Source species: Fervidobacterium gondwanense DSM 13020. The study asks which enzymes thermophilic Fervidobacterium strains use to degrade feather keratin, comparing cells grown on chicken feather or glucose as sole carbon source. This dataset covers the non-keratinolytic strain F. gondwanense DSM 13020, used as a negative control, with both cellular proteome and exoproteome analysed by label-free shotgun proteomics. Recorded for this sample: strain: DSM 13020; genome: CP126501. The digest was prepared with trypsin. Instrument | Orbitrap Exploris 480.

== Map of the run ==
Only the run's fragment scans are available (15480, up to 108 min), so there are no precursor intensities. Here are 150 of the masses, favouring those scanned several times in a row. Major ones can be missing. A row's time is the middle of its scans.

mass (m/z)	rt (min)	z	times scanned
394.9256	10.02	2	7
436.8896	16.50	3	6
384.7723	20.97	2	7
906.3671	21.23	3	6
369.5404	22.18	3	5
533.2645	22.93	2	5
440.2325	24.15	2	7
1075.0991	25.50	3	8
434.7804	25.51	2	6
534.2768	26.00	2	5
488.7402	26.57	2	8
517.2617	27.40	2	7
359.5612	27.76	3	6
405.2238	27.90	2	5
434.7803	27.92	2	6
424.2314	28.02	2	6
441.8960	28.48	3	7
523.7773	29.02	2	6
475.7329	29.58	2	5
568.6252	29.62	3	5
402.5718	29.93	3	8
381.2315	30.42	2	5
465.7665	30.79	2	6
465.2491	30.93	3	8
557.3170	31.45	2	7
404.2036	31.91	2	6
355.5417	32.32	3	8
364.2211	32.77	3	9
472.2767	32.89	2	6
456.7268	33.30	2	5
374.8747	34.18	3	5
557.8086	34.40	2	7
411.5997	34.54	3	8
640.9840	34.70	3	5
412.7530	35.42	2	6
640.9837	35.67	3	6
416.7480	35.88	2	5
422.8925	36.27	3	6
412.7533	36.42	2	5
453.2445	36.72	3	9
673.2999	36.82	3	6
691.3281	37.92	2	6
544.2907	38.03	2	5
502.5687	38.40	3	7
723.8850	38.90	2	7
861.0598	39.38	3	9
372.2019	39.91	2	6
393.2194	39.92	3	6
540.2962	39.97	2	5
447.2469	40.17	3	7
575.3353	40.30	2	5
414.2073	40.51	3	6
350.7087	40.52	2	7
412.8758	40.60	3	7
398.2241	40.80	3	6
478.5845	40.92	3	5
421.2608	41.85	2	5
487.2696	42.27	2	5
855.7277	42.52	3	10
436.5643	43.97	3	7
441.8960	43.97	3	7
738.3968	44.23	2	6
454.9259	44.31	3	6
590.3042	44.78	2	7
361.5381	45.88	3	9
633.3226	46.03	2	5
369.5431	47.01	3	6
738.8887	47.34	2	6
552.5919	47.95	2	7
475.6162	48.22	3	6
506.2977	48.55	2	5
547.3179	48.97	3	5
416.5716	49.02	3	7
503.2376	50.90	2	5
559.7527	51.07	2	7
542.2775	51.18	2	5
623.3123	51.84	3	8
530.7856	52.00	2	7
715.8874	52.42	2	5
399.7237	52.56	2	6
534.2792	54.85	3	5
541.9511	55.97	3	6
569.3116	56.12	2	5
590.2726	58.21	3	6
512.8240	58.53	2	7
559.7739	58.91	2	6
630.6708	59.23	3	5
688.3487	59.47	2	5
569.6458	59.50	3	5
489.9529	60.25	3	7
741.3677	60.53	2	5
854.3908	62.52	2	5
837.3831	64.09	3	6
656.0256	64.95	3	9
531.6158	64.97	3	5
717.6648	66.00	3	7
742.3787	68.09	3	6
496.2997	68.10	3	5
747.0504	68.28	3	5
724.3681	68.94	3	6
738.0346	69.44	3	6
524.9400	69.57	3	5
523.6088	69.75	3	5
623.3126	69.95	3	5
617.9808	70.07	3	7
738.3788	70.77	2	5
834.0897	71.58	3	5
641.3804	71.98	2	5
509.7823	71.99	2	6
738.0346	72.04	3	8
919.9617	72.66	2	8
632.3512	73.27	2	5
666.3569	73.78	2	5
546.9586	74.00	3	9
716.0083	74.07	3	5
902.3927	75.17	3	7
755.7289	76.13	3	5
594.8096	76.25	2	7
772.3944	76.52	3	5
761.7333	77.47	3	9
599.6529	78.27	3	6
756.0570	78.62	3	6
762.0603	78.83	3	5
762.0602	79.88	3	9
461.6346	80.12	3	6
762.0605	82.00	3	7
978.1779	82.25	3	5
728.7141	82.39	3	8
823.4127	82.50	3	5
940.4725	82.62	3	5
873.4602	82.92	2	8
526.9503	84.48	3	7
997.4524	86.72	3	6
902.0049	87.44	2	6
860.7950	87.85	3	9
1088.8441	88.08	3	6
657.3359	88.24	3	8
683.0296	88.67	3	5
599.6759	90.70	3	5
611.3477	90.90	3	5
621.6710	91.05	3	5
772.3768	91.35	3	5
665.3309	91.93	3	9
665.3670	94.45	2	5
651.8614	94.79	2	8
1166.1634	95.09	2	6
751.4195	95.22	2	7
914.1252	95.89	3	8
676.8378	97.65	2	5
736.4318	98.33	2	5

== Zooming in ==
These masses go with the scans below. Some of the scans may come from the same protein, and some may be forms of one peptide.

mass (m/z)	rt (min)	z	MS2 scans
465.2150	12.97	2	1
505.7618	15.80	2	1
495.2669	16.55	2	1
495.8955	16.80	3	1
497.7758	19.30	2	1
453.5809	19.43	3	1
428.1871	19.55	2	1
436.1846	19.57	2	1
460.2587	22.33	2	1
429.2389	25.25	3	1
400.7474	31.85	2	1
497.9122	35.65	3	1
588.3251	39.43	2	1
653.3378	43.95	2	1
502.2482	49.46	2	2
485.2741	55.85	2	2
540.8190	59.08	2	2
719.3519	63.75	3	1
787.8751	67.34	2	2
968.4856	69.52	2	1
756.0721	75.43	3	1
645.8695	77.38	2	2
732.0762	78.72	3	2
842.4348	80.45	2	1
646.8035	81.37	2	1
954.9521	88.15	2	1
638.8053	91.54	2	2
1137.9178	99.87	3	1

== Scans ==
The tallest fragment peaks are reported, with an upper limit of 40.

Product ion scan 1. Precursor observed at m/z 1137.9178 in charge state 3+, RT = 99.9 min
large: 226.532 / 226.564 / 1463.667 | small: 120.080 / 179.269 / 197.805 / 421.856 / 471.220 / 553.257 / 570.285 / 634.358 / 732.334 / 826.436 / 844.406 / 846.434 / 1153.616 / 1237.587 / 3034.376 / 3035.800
Putative IDs: {"AGNVEVPLVLQMGSLVDLLPEDFEPDWTSLK": 0.60}
Source protein: EF-hand domain-containing protein (SAMN02745226_01306, A0A1M7SVZ7), if the peptide is right
Labelled peaks: 120.08 is F immonium, 471.22 is b5, 553.26 is b6-NH3, 570.29 is b6, 634.36 is y5, 732.33 is y12++, 846.43 is y7, 1237.59 is y10, 1463.67 is y12

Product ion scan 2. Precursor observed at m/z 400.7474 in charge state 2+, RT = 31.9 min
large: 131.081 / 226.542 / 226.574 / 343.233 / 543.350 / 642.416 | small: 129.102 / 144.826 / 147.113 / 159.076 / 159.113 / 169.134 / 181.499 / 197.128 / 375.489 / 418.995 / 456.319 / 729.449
Putative IDs: {"ASVSIPVK": 0.99}
Source protein: EF-hand domain-containing protein (SAMN02745226_01306, A0A1M7SVZ7)
Labelled peaks: 129.10 is y1-H2O, 131.08 is a2, 147.11 is y1, 159.08 is b2, 169.13 is int(PV-CO), 197.13 is int(PV), 343.23 is y3, 456.32 is y4, 543.35 is y5, 642.42 is y6, 729.45 is y7

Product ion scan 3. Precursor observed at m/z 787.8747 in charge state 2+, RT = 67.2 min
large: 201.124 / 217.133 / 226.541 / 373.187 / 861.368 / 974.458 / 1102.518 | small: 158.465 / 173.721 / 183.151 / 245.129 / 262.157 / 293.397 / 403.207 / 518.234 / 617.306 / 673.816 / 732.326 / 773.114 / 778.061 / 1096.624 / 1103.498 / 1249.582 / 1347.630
Putative IDs: {"EVPFQLEDVDGNGR": 0.99}
Source protein: EF-hand domain-containing protein (SAMN02745226_01306, A0A1M7SVZ7)
Labelled peaks: 201.12 is a2, 217.13 is int(PF-CO), 245.13 is int(PF), 373.19 is int(PFQ), 403.21 is y4, 518.23 is y5, 617.31 is y6, 673.82 is y12++, 732.33 is y7, 861.37 is y8, 974.46 is y9, 1102.52 is y10, 1249.58 is y11

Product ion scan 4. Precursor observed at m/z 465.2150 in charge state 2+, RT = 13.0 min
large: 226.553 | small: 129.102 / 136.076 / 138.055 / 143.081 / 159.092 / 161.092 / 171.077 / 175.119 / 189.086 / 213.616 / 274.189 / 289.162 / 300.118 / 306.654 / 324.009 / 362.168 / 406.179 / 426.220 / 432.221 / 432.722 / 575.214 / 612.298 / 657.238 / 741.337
Putative IDs: {"STEWHNR": 0.99}
Source protein: Endo-beta-N-acetylglucosaminidase D (SAMN02745226_01500, A0A1M7T3B2)
Labelled peaks: 159.09 is W immonium, 161.09 is a2, 171.08 is b2-H2O, 175.12 is y1, 189.09 is b2, 289.16 is y2, 300.12 is b3-H2O, 306.65 is y4++, 362.17 is y5-H2O++, 426.22 is y3, 612.30 is y4, 741.34 is y5

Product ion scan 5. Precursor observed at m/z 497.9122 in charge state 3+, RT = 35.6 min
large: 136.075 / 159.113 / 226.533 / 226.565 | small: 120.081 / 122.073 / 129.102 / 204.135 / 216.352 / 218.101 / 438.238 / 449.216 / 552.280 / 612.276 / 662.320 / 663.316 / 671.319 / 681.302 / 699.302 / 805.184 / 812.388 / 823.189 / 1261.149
Putative IDs: {"RYEYSLQNYAGK": 0.99}
Source protein: Endo-beta-N-acetylglucosaminidase D (SAMN02745226_01500, A0A1M7T3B2)
Labelled peaks: 129.10 is y1-H2O, 136.08 is Y immonium, 204.14 is y2, 438.24 is y4, 449.22 is b3, 552.28 is y5, 612.28 is b4, 663.32 is y6-NH3, 671.32 is a5, 681.30 is b5-H2O, 699.30 is b5, 812.39 is b6

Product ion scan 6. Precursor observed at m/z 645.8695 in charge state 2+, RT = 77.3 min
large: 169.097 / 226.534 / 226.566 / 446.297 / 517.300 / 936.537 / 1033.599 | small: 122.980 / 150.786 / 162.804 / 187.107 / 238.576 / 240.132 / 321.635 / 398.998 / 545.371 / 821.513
Putative IDs: {"VSAPDYLVSIVK": 0.99}
Source protein: EF-hand domain-containing protein (SAMN02745226_01306, A0A1M7SVZ7)
Labelled peaks: 169.10 is b2-H2O, 187.11 is b2, 240.13 is b3-H2O, 446.30 is y4, 517.30 is y9++, 545.37 is y5, 821.51 is y7, 936.54 is y8, 1033.60 is y9

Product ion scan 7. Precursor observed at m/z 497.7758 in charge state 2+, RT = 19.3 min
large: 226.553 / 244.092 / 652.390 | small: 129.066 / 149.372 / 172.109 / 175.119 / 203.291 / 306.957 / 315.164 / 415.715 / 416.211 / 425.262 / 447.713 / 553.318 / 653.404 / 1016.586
Putative IDs: {"AGDVVQHLR": 0.99}
Source protein: EF-hand domain-containing protein (SAMN02745226_01306, A0A1M7SVZ7)
Labelled peaks: 129.07 is b2, 175.12 is y1, 244.09 is b3, 425.26 is y3, 553.32 is y4, 652.39 is y5

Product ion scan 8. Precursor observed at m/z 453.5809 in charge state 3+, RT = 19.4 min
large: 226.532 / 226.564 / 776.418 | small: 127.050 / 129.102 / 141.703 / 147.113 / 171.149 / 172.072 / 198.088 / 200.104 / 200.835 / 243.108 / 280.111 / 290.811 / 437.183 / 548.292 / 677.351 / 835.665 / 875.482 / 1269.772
Putative IDs: {"GNAQIVVEDSAKK": 0.99}
Source protein: EF-hand domain-containing protein (SAMN02745226_01306, A0A1M7SVZ7)
Labelled peaks: 129.10 is y1-H2O, 147.11 is y1, 172.07 is b2, 243.11 is b3, 677.35 is y6, 776.42 is y7, 875.48 is y8

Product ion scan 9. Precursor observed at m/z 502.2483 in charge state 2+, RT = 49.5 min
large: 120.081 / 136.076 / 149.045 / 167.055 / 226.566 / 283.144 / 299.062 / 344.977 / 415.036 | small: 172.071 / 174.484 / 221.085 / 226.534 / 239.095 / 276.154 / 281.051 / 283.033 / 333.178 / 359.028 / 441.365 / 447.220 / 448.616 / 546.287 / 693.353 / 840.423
Putative IDs: {"YFFVNGEK": 0.99}
Source protein: Endo-beta-N-acetylglucosaminidase D (SAMN02745226_01500, A0A1M7T3B2)
Labelled peaks: 120.08 is F immonium, 136.08 is Y immonium, 276.15 is y2, 283.14 is a2, 333.18 is y3, 447.22 is y4, 546.29 is y5, 693.35 is y6, 840.42 is y7

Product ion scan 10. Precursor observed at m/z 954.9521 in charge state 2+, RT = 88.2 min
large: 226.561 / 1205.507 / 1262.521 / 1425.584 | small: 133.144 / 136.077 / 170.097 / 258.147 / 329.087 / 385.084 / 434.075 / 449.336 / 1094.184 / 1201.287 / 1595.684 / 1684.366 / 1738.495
Putative IDs: {"LSLGLYGPC[Carbamidomethyl]WSYYSSR": 0.90}
Source protein: Endo-beta-N-acetylglucosaminidase D (SAMN02745226_01500, A0A1M7T3B2)
Labelled peaks: 136.08 is Y immonium, 1205.51 is y9, 1262.52 is y10, 1425.58 is y11, 1595.68 is y13

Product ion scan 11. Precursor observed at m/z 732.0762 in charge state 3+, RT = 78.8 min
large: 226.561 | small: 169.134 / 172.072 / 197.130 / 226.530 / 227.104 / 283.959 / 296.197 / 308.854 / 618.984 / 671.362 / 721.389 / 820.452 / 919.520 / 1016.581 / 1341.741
Putative IDs: {"GNVGVAEILPEVPVVPADYKK": 0.90}
Source protein: EF-hand domain-containing protein (SAMN02745226_01306, A0A1M7SVZ7)
Labelled peaks: 172.07 is b2, 296.20 is int(VPV), 671.36 is y12++, 721.39 is y6, 820.45 is y7, 919.52 is y8, 1016.58 is y9, 1341.74 is y12

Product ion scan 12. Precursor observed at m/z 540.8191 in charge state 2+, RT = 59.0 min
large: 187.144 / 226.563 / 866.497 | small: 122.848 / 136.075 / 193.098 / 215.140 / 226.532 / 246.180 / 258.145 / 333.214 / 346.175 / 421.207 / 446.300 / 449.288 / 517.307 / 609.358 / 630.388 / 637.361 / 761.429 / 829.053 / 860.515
Putative IDs: {"TISGIYLSVK": 0.99}
Source protein: Endo-beta-N-acetylglucosaminidase D (SAMN02745226_01500, A0A1M7T3B2)
Labelled peaks: 136.08 is Y immonium, 187.14 is a2, 215.14 is b2, 246.18 is y2, 258.15 is int(ISG), 333.21 is y3, 421.21 is int(SGIY), 446.30 is y4, 609.36 is y5, 866.50 is y8

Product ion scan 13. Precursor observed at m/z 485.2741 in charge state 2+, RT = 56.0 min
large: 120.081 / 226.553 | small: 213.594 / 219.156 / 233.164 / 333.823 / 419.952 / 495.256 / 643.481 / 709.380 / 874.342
Putative IDs: {"LFTLYNAK": 0.90}
Source protein: EF-hand domain-containing protein (SAMN02745226_01306, A0A1M7SVZ7)
Labelled peaks: 120.08 is F immonium, 233.16 is a2, 495.26 is y4, 709.38 is y6

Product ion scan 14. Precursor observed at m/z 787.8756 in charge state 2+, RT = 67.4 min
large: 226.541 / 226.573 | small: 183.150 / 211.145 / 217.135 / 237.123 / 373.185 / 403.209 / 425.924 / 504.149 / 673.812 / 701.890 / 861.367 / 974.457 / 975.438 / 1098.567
The same precursor as scan 3 and at about the same time. Shared peaks include scan 3's y4, y8, y9 and y12++.
Putative IDs: {"EVPFQLEDVDGNGR": 0.90}
Source protein: EF-hand domain-containing protein (SAMN02745226_01306, A0A1M7SVZ7)
Labelled peaks: 403.21 is y4, 673.81 is y12++, 861.37 is y8, 974.46 is y9

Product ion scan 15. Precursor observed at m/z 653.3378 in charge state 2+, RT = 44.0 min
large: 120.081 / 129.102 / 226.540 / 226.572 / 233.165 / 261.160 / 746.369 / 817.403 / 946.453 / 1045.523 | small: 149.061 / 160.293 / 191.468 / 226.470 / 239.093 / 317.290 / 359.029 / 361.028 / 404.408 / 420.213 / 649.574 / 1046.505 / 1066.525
Putative IDs: {"LFVEAPTQTGDK": 0.90}
Source protein: Endo-beta-N-acetylglucosaminidase D (SAMN02745226_01500, A0A1M7T3B2)
Labelled peaks: 120.08 is F immonium, 129.10 is y1-H2O, 233.17 is a2, 261.16 is b2, 420.21 is y4, 746.37 is y7, 817.40 is y8, 946.45 is y9, 1045.52 is y10

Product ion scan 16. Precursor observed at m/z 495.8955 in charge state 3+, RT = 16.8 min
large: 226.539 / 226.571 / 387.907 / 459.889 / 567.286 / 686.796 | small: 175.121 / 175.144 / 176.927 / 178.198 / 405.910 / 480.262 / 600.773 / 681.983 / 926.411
Putative IDs: {"LGDHHEETSSAFR": 0.99}
Source protein: EF-hand domain-containing protein (SAMN02745226_01306, A0A1M7SVZ7)
Labelled peaks: 175.12 is y1, 480.26 is y4, 567.29 is y5, 600.77 is y10++, 686.80 is y12++, 926.41 is y8

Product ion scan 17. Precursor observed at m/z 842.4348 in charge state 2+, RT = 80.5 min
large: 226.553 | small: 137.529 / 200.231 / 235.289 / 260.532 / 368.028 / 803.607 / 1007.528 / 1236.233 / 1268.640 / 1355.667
Putative IDs: {"QTVSFNLGEIGVYEK": 0.60}
Source protein: Endo-beta-N-acetylglucosaminidase D (SAMN02745226_01500, A0A1M7T3B2), if the peptide is right
Labelled peaks: 1007.53 is y9, 1268.64 is y11, 1355.67 is y12

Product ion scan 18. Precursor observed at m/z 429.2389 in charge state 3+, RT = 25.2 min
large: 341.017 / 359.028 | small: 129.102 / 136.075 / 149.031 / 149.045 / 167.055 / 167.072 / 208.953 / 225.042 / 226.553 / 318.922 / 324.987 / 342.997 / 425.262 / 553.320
Putative IDs: {"YKAGDVVQHLR": 0.60}
Source protein: EF-hand domain-containing protein (SAMN02745226_01306, A0A1M7SVZ7), if the peptide is right
Labelled peaks: 136.08 is Y immonium, 425.26 is y3, 553.32 is y4

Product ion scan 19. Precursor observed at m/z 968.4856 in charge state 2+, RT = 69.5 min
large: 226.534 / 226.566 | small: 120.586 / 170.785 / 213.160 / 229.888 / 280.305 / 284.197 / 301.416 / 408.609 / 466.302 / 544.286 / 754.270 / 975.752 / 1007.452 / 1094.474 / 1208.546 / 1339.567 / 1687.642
Putative IDs: {"IVALSIMNSSTSGMPSQGR": 0.90}
Source protein: Endo-beta-N-acetylglucosaminidase D (SAMN02745226_01500, A0A1M7T3B2)
Labelled peaks: 213.16 is b2, 284.20 is b3, 466.30 is b5-H2O, 544.29 is y5, 1007.45 is y10, 1094.47 is y11, 1208.55 is y12, 1339.57 is y13

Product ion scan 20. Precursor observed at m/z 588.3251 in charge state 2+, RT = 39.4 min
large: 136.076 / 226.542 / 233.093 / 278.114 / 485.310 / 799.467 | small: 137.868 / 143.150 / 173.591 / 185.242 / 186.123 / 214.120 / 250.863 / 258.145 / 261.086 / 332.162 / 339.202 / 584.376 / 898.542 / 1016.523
Putative IDs: {"YNVSQVPLQK": 0.90}
Source protein: Endo-beta-N-acetylglucosaminidase D (SAMN02745226_01500, A0A1M7T3B2)
Labelled peaks: 136.08 is Y immonium, 186.12 is int(NV-CO), 214.12 is int(NV), 258.15 is y2-NH3, 261.09 is b2-NH3, 278.11 is b2, 339.20 is int(PLQ), 485.31 is y4, 584.38 is y5, 799.47 is y7, 898.54 is y8

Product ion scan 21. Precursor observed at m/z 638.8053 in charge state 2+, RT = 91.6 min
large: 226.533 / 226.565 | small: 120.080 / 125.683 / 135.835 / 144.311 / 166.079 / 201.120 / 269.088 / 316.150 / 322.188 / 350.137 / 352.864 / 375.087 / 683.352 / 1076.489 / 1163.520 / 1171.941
Putative IDs: {"ISDFMFVDFR": 0.99}
Source protein: Endo-beta-N-acetylglucosaminidase D (SAMN02745226_01500, A0A1M7T3B2)
Labelled peaks: 120.08 is F immonium, 316.15 is b3, 322.19 is y2, 350.14 is int(SDF), 683.35 is y5, 1076.49 is y8, 1163.52 is y9

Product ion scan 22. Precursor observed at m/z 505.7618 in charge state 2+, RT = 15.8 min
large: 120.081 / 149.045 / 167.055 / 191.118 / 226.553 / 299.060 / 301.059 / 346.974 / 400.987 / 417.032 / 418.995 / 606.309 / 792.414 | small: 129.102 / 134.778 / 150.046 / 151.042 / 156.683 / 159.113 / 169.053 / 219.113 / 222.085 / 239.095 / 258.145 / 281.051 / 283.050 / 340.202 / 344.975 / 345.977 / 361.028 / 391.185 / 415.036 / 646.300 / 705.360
Putative IDs: {"AFSVSKDEK": 0.90}
Source protein: EF-hand domain-containing protein (SAMN02745226_01306, A0A1M7SVZ7)
Labelled peaks: 120.08 is F immonium, 129.10 is y1-H2O, 191.12 is a2, 219.11 is b2, 258.15 is y2-H2O, 391.19 is y3, 606.31 is y5, 792.41 is y7

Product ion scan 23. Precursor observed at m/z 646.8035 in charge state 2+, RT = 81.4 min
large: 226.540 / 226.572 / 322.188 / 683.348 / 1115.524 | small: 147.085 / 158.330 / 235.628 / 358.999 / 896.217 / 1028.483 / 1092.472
Relative to scan 21, the neutral mass is about 16.00 Da heavier. Shared peaks include that scan's y2 and y5. Shifted by that mass: that scan's y8 to 1092.47.
Putative IDs: {"ISDFM[Oxidation]FVDFR": 0.90}
Source protein: Endo-beta-N-acetylglucosaminidase D (SAMN02745226_01500, A0A1M7T3B2)
Labelled peaks: 322.19 is y2, 683.35 is y5, 1028.48 is y8-CH4SO, 1092.47 is y8

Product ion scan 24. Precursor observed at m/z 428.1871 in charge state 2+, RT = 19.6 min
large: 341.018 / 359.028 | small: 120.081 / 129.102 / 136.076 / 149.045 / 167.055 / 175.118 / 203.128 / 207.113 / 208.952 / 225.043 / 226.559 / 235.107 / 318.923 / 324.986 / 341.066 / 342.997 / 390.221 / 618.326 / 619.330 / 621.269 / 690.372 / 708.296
Putative IDs: {"FSGEMER": 0.45}
Source protein: Endo-beta-N-acetylglucosaminidase D (SAMN02745226_01500, A0A1M7T3B2), if the peptide is right
Labelled peaks: 120.08 is F immonium, 175.12 is y1, 207.11 is a2, 235.11 is b2, 621.27 is y5, 708.30 is y6

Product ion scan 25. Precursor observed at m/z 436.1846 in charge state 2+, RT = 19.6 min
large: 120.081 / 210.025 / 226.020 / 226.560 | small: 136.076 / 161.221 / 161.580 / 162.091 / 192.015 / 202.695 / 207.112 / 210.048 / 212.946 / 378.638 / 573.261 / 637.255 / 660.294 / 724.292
Putative IDs: {"FSGEM[Oxidation]ER": 0.70}
Source protein: Endo-beta-N-acetylglucosaminidase D (SAMN02745226_01500, A0A1M7T3B2), if the peptide is right
Labelled peaks: 120.08 is F immonium, 207.11 is a2, 573.26 is y5-CH4SO, 637.26 is y5, 660.29 is y6-CH4SO, 724.29 is y6

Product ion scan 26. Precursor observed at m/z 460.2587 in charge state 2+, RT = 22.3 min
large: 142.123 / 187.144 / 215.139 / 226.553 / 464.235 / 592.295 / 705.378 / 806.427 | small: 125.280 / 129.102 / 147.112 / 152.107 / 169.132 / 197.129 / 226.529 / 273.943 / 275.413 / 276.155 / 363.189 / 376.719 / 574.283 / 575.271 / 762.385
Putative IDs: {"LTIQTSEK": 0.99}
Source protein: Endo-beta-N-acetylglucosaminidase D (SAMN02745226_01500, A0A1M7T3B2)
Labelled peaks: 129.10 is y1-H2O, 147.11 is y1, 187.14 is a2, 197.13 is b2-H2O, 215.14 is b2, 276.16 is y2, 363.19 is y3, 464.24 is y4, 574.28 is y5-H2O, 575.27 is y5-NH3, 592.30 is y5, 705.38 is y6, 806.43 is y7

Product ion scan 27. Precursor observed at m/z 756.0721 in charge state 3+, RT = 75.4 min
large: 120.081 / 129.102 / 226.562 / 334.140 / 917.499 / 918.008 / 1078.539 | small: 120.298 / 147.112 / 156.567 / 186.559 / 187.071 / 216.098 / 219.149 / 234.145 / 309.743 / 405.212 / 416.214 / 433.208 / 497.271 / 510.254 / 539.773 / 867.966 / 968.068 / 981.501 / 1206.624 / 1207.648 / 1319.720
Putative IDs: {"ADFVVSNTIIKPGESVVFESK": 0.99}
Source protein: Endo-beta-N-acetylglucosaminidase D (SAMN02745226_01500, A0A1M7T3B2)
Labelled peaks: 120.08 is F immonium, 129.10 is y1-H2O, 147.11 is y1, 187.07 is b2, 216.10 is int(NT), 234.15 is y2, 334.14 is b3, 405.21 is a4, 416.21 is int(SNTI), 433.21 is b4, 510.25 is y4, 539.77 is y10++, 867.97 is y16++, 917.50 is y17++, 918.01 is y17++ isotope, 1078.54 is y10, 1206.62 is y11, 1319.72 is y12

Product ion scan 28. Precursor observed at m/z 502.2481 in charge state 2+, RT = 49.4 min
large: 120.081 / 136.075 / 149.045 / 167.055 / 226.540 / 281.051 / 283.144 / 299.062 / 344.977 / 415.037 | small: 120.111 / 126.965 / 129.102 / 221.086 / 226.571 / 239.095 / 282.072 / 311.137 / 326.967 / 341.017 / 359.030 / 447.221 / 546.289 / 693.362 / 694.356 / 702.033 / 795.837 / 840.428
The same precursor as scan 9 and at about the same time. Recurring here: that scan's y4, y5, y6 and y7.
Putative IDs: {"YFFVNGEK": 0.99}
Source protein: Endo-beta-N-acetylglucosaminidase D (SAMN02745226_01500, A0A1M7T3B2)
Labelled peaks: 120.08 is F immonium, 129.10 is y1-H2O, 136.08 is Y immonium, 283.14 is a2, 311.14 is b2, 447.22 is y4, 546.29 is y5, 693.36 is y6, 840.43 is y7

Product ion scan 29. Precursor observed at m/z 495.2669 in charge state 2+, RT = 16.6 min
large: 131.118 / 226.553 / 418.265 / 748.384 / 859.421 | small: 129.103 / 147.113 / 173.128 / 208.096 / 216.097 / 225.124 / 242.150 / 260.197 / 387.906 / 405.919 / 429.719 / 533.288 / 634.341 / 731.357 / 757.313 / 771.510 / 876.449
Putative IDs: {"IQNTDGTLK": 0.99}
Source protein: Endo-beta-N-acetylglucosaminidase D (SAMN02745226_01500, A0A1M7T3B2)
Labelled peaks: 129.10 is y1-H2O, 147.11 is y1, 216.10 is int(NT), 225.12 is b2-NH3, 242.15 is b2, 260.20 is y2, 418.27 is y4, 429.72 is y8-H2O++, 533.29 is y5, 634.34 is y6, 731.36 is y7-NH3, 748.38 is y7, 859.42 is y8-NH3, 876.45 is y8

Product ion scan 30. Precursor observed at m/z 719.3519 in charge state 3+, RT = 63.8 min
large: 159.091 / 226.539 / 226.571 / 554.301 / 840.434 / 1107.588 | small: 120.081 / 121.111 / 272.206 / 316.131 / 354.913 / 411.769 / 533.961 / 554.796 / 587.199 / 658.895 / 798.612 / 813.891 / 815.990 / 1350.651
Putative IDs: {"LTWEFEGGEPAVSHENVVR": 0.60}
Source protein: Endo-beta-N-acetylglucosaminidase D (SAMN02745226_01500, A0A1M7T3B2), if the peptide is right
Labelled peaks: 120.08 is F immonium, 159.09 is W immonium, 554.30 is y10++, 813.89 is y15++, 840.43 is y7, 1107.59 is y10, 1350.65 is y13

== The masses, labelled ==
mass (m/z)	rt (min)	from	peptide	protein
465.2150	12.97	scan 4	STEWHNR	Endo-beta-N-acetylglucosaminidase D (A0A1M7T3B2)
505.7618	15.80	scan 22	AFSVSKDEK	EF-hand domain-containing protein (A0A1M7SVZ7)
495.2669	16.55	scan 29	IQNTDGTLK	Endo-beta-N-acetylglucosaminidase D (A0A1M7T3B2)
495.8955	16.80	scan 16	LGDHHEETSSAFR	EF-hand domain-containing protein (A0A1M7SVZ7)
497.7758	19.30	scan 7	AGDVVQHLR	EF-hand domain-containing protein (A0A1M7SVZ7)
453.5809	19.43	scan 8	GNAQIVVEDSAKK	EF-hand domain-containing protein (A0A1M7SVZ7)
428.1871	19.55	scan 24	FSGEMER (only a guess)	Endo-beta-N-acetylglucosaminidase D (A0A1M7T3B2), if the peptide is right
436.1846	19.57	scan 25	FSGEM[Oxidation]ER (uncertain)	Endo-beta-N-acetylglucosaminidase D (A0A1M7T3B2), if the peptide is right
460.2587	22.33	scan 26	LTIQTSEK	Endo-beta-N-acetylglucosaminidase D (A0A1M7T3B2)
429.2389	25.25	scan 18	YKAGDVVQHLR (uncertain)	EF-hand domain-containing protein (A0A1M7SVZ7), if the peptide is right
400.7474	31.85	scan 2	ASVSIPVK	EF-hand domain-containing protein (A0A1M7SVZ7)
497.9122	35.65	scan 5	RYEYSLQNYAGK	Endo-beta-N-acetylglucosaminidase D (A0A1M7T3B2)
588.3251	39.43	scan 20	YNVSQVPLQK	Endo-beta-N-acetylglucosaminidase D (A0A1M7T3B2)
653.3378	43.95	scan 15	LFVEAPTQTGDK	Endo-beta-N-acetylglucosaminidase D (A0A1M7T3B2)
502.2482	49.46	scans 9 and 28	YFFVNGEK	Endo-beta-N-acetylglucosaminidase D (A0A1M7T3B2)
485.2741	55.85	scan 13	LFTLYNAK	EF-hand domain-containing protein (A0A1M7SVZ7)
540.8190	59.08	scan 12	TISGIYLSVK	Endo-beta-N-acetylglucosaminidase D (A0A1M7T3B2)
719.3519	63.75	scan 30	LTWEFEGGEPAVSHENVVR (uncertain)	Endo-beta-N-acetylglucosaminidase D (A0A1M7T3B2), if the peptide is right
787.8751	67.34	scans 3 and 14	EVPFQLEDVDGNGR	EF-hand domain-containing protein (A0A1M7SVZ7)
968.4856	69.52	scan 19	IVALSIMNSSTSGMPSQGR	Endo-beta-N-acetylglucosaminidase D (A0A1M7T3B2)
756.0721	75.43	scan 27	ADFVVSNTIIKPGESVVFESK	Endo-beta-N-acetylglucosaminidase D (A0A1M7T3B2)
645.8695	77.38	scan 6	VSAPDYLVSIVK	EF-hand domain-containing protein (A0A1M7SVZ7)
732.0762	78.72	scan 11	GNVGVAEILPEVPVVPADYKK	EF-hand domain-containing protein (A0A1M7SVZ7)
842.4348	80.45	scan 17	QTVSFNLGEIGVYEK (uncertain)	Endo-beta-N-acetylglucosaminidase D (A0A1M7T3B2), if the peptide is right
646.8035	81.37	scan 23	ISDFM[Oxidation]FVDFR	Endo-beta-N-acetylglucosaminidase D (A0A1M7T3B2)
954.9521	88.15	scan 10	LSLGLYGPC[Carbamidomethyl]WSYYSSR	Endo-beta-N-acetylglucosaminidase D (A0A1M7T3B2)
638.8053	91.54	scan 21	ISDFMFVDFR	Endo-beta-N-acetylglucosaminidase D (A0A1M7T3B2)
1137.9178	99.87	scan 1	AGNVEVPLVLQMGSLVDLLPEDFEPDWTSLK (uncertain)	EF-hand domain-containing protein (A0A1M7SVZ7), if the peptide is right

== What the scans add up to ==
- Scans 2, 3, 6, 7, 8, 11, 13, 14, 16 and 22: 9 peptides of EF-hand domain-containing protein (SAMN02745226_01306, A0A1M7SVZ7). These scans cover residues 19-26, 64-102, 109-117, 173-185, 331-351 and 400-416 of its 439 residues. Scans 1 and 18 may belong here too.
- Scans 4, 5, 9, 10, 12, 15, 19, 20, 21, 23, 26, 27, 28 and 29: 12 peptides of Endo-beta-N-acetylglucosaminidase D (SAMN02745226_01500, A0A1M7T3B2). These scans cover residues 52-61, 78-96, 258-267, 315-339, 399-406, 409-415, 515-536, 581-588, 658-678 and 858-869 of its 884 residues. Scans 17, 24, 25 and 30 may belong here too.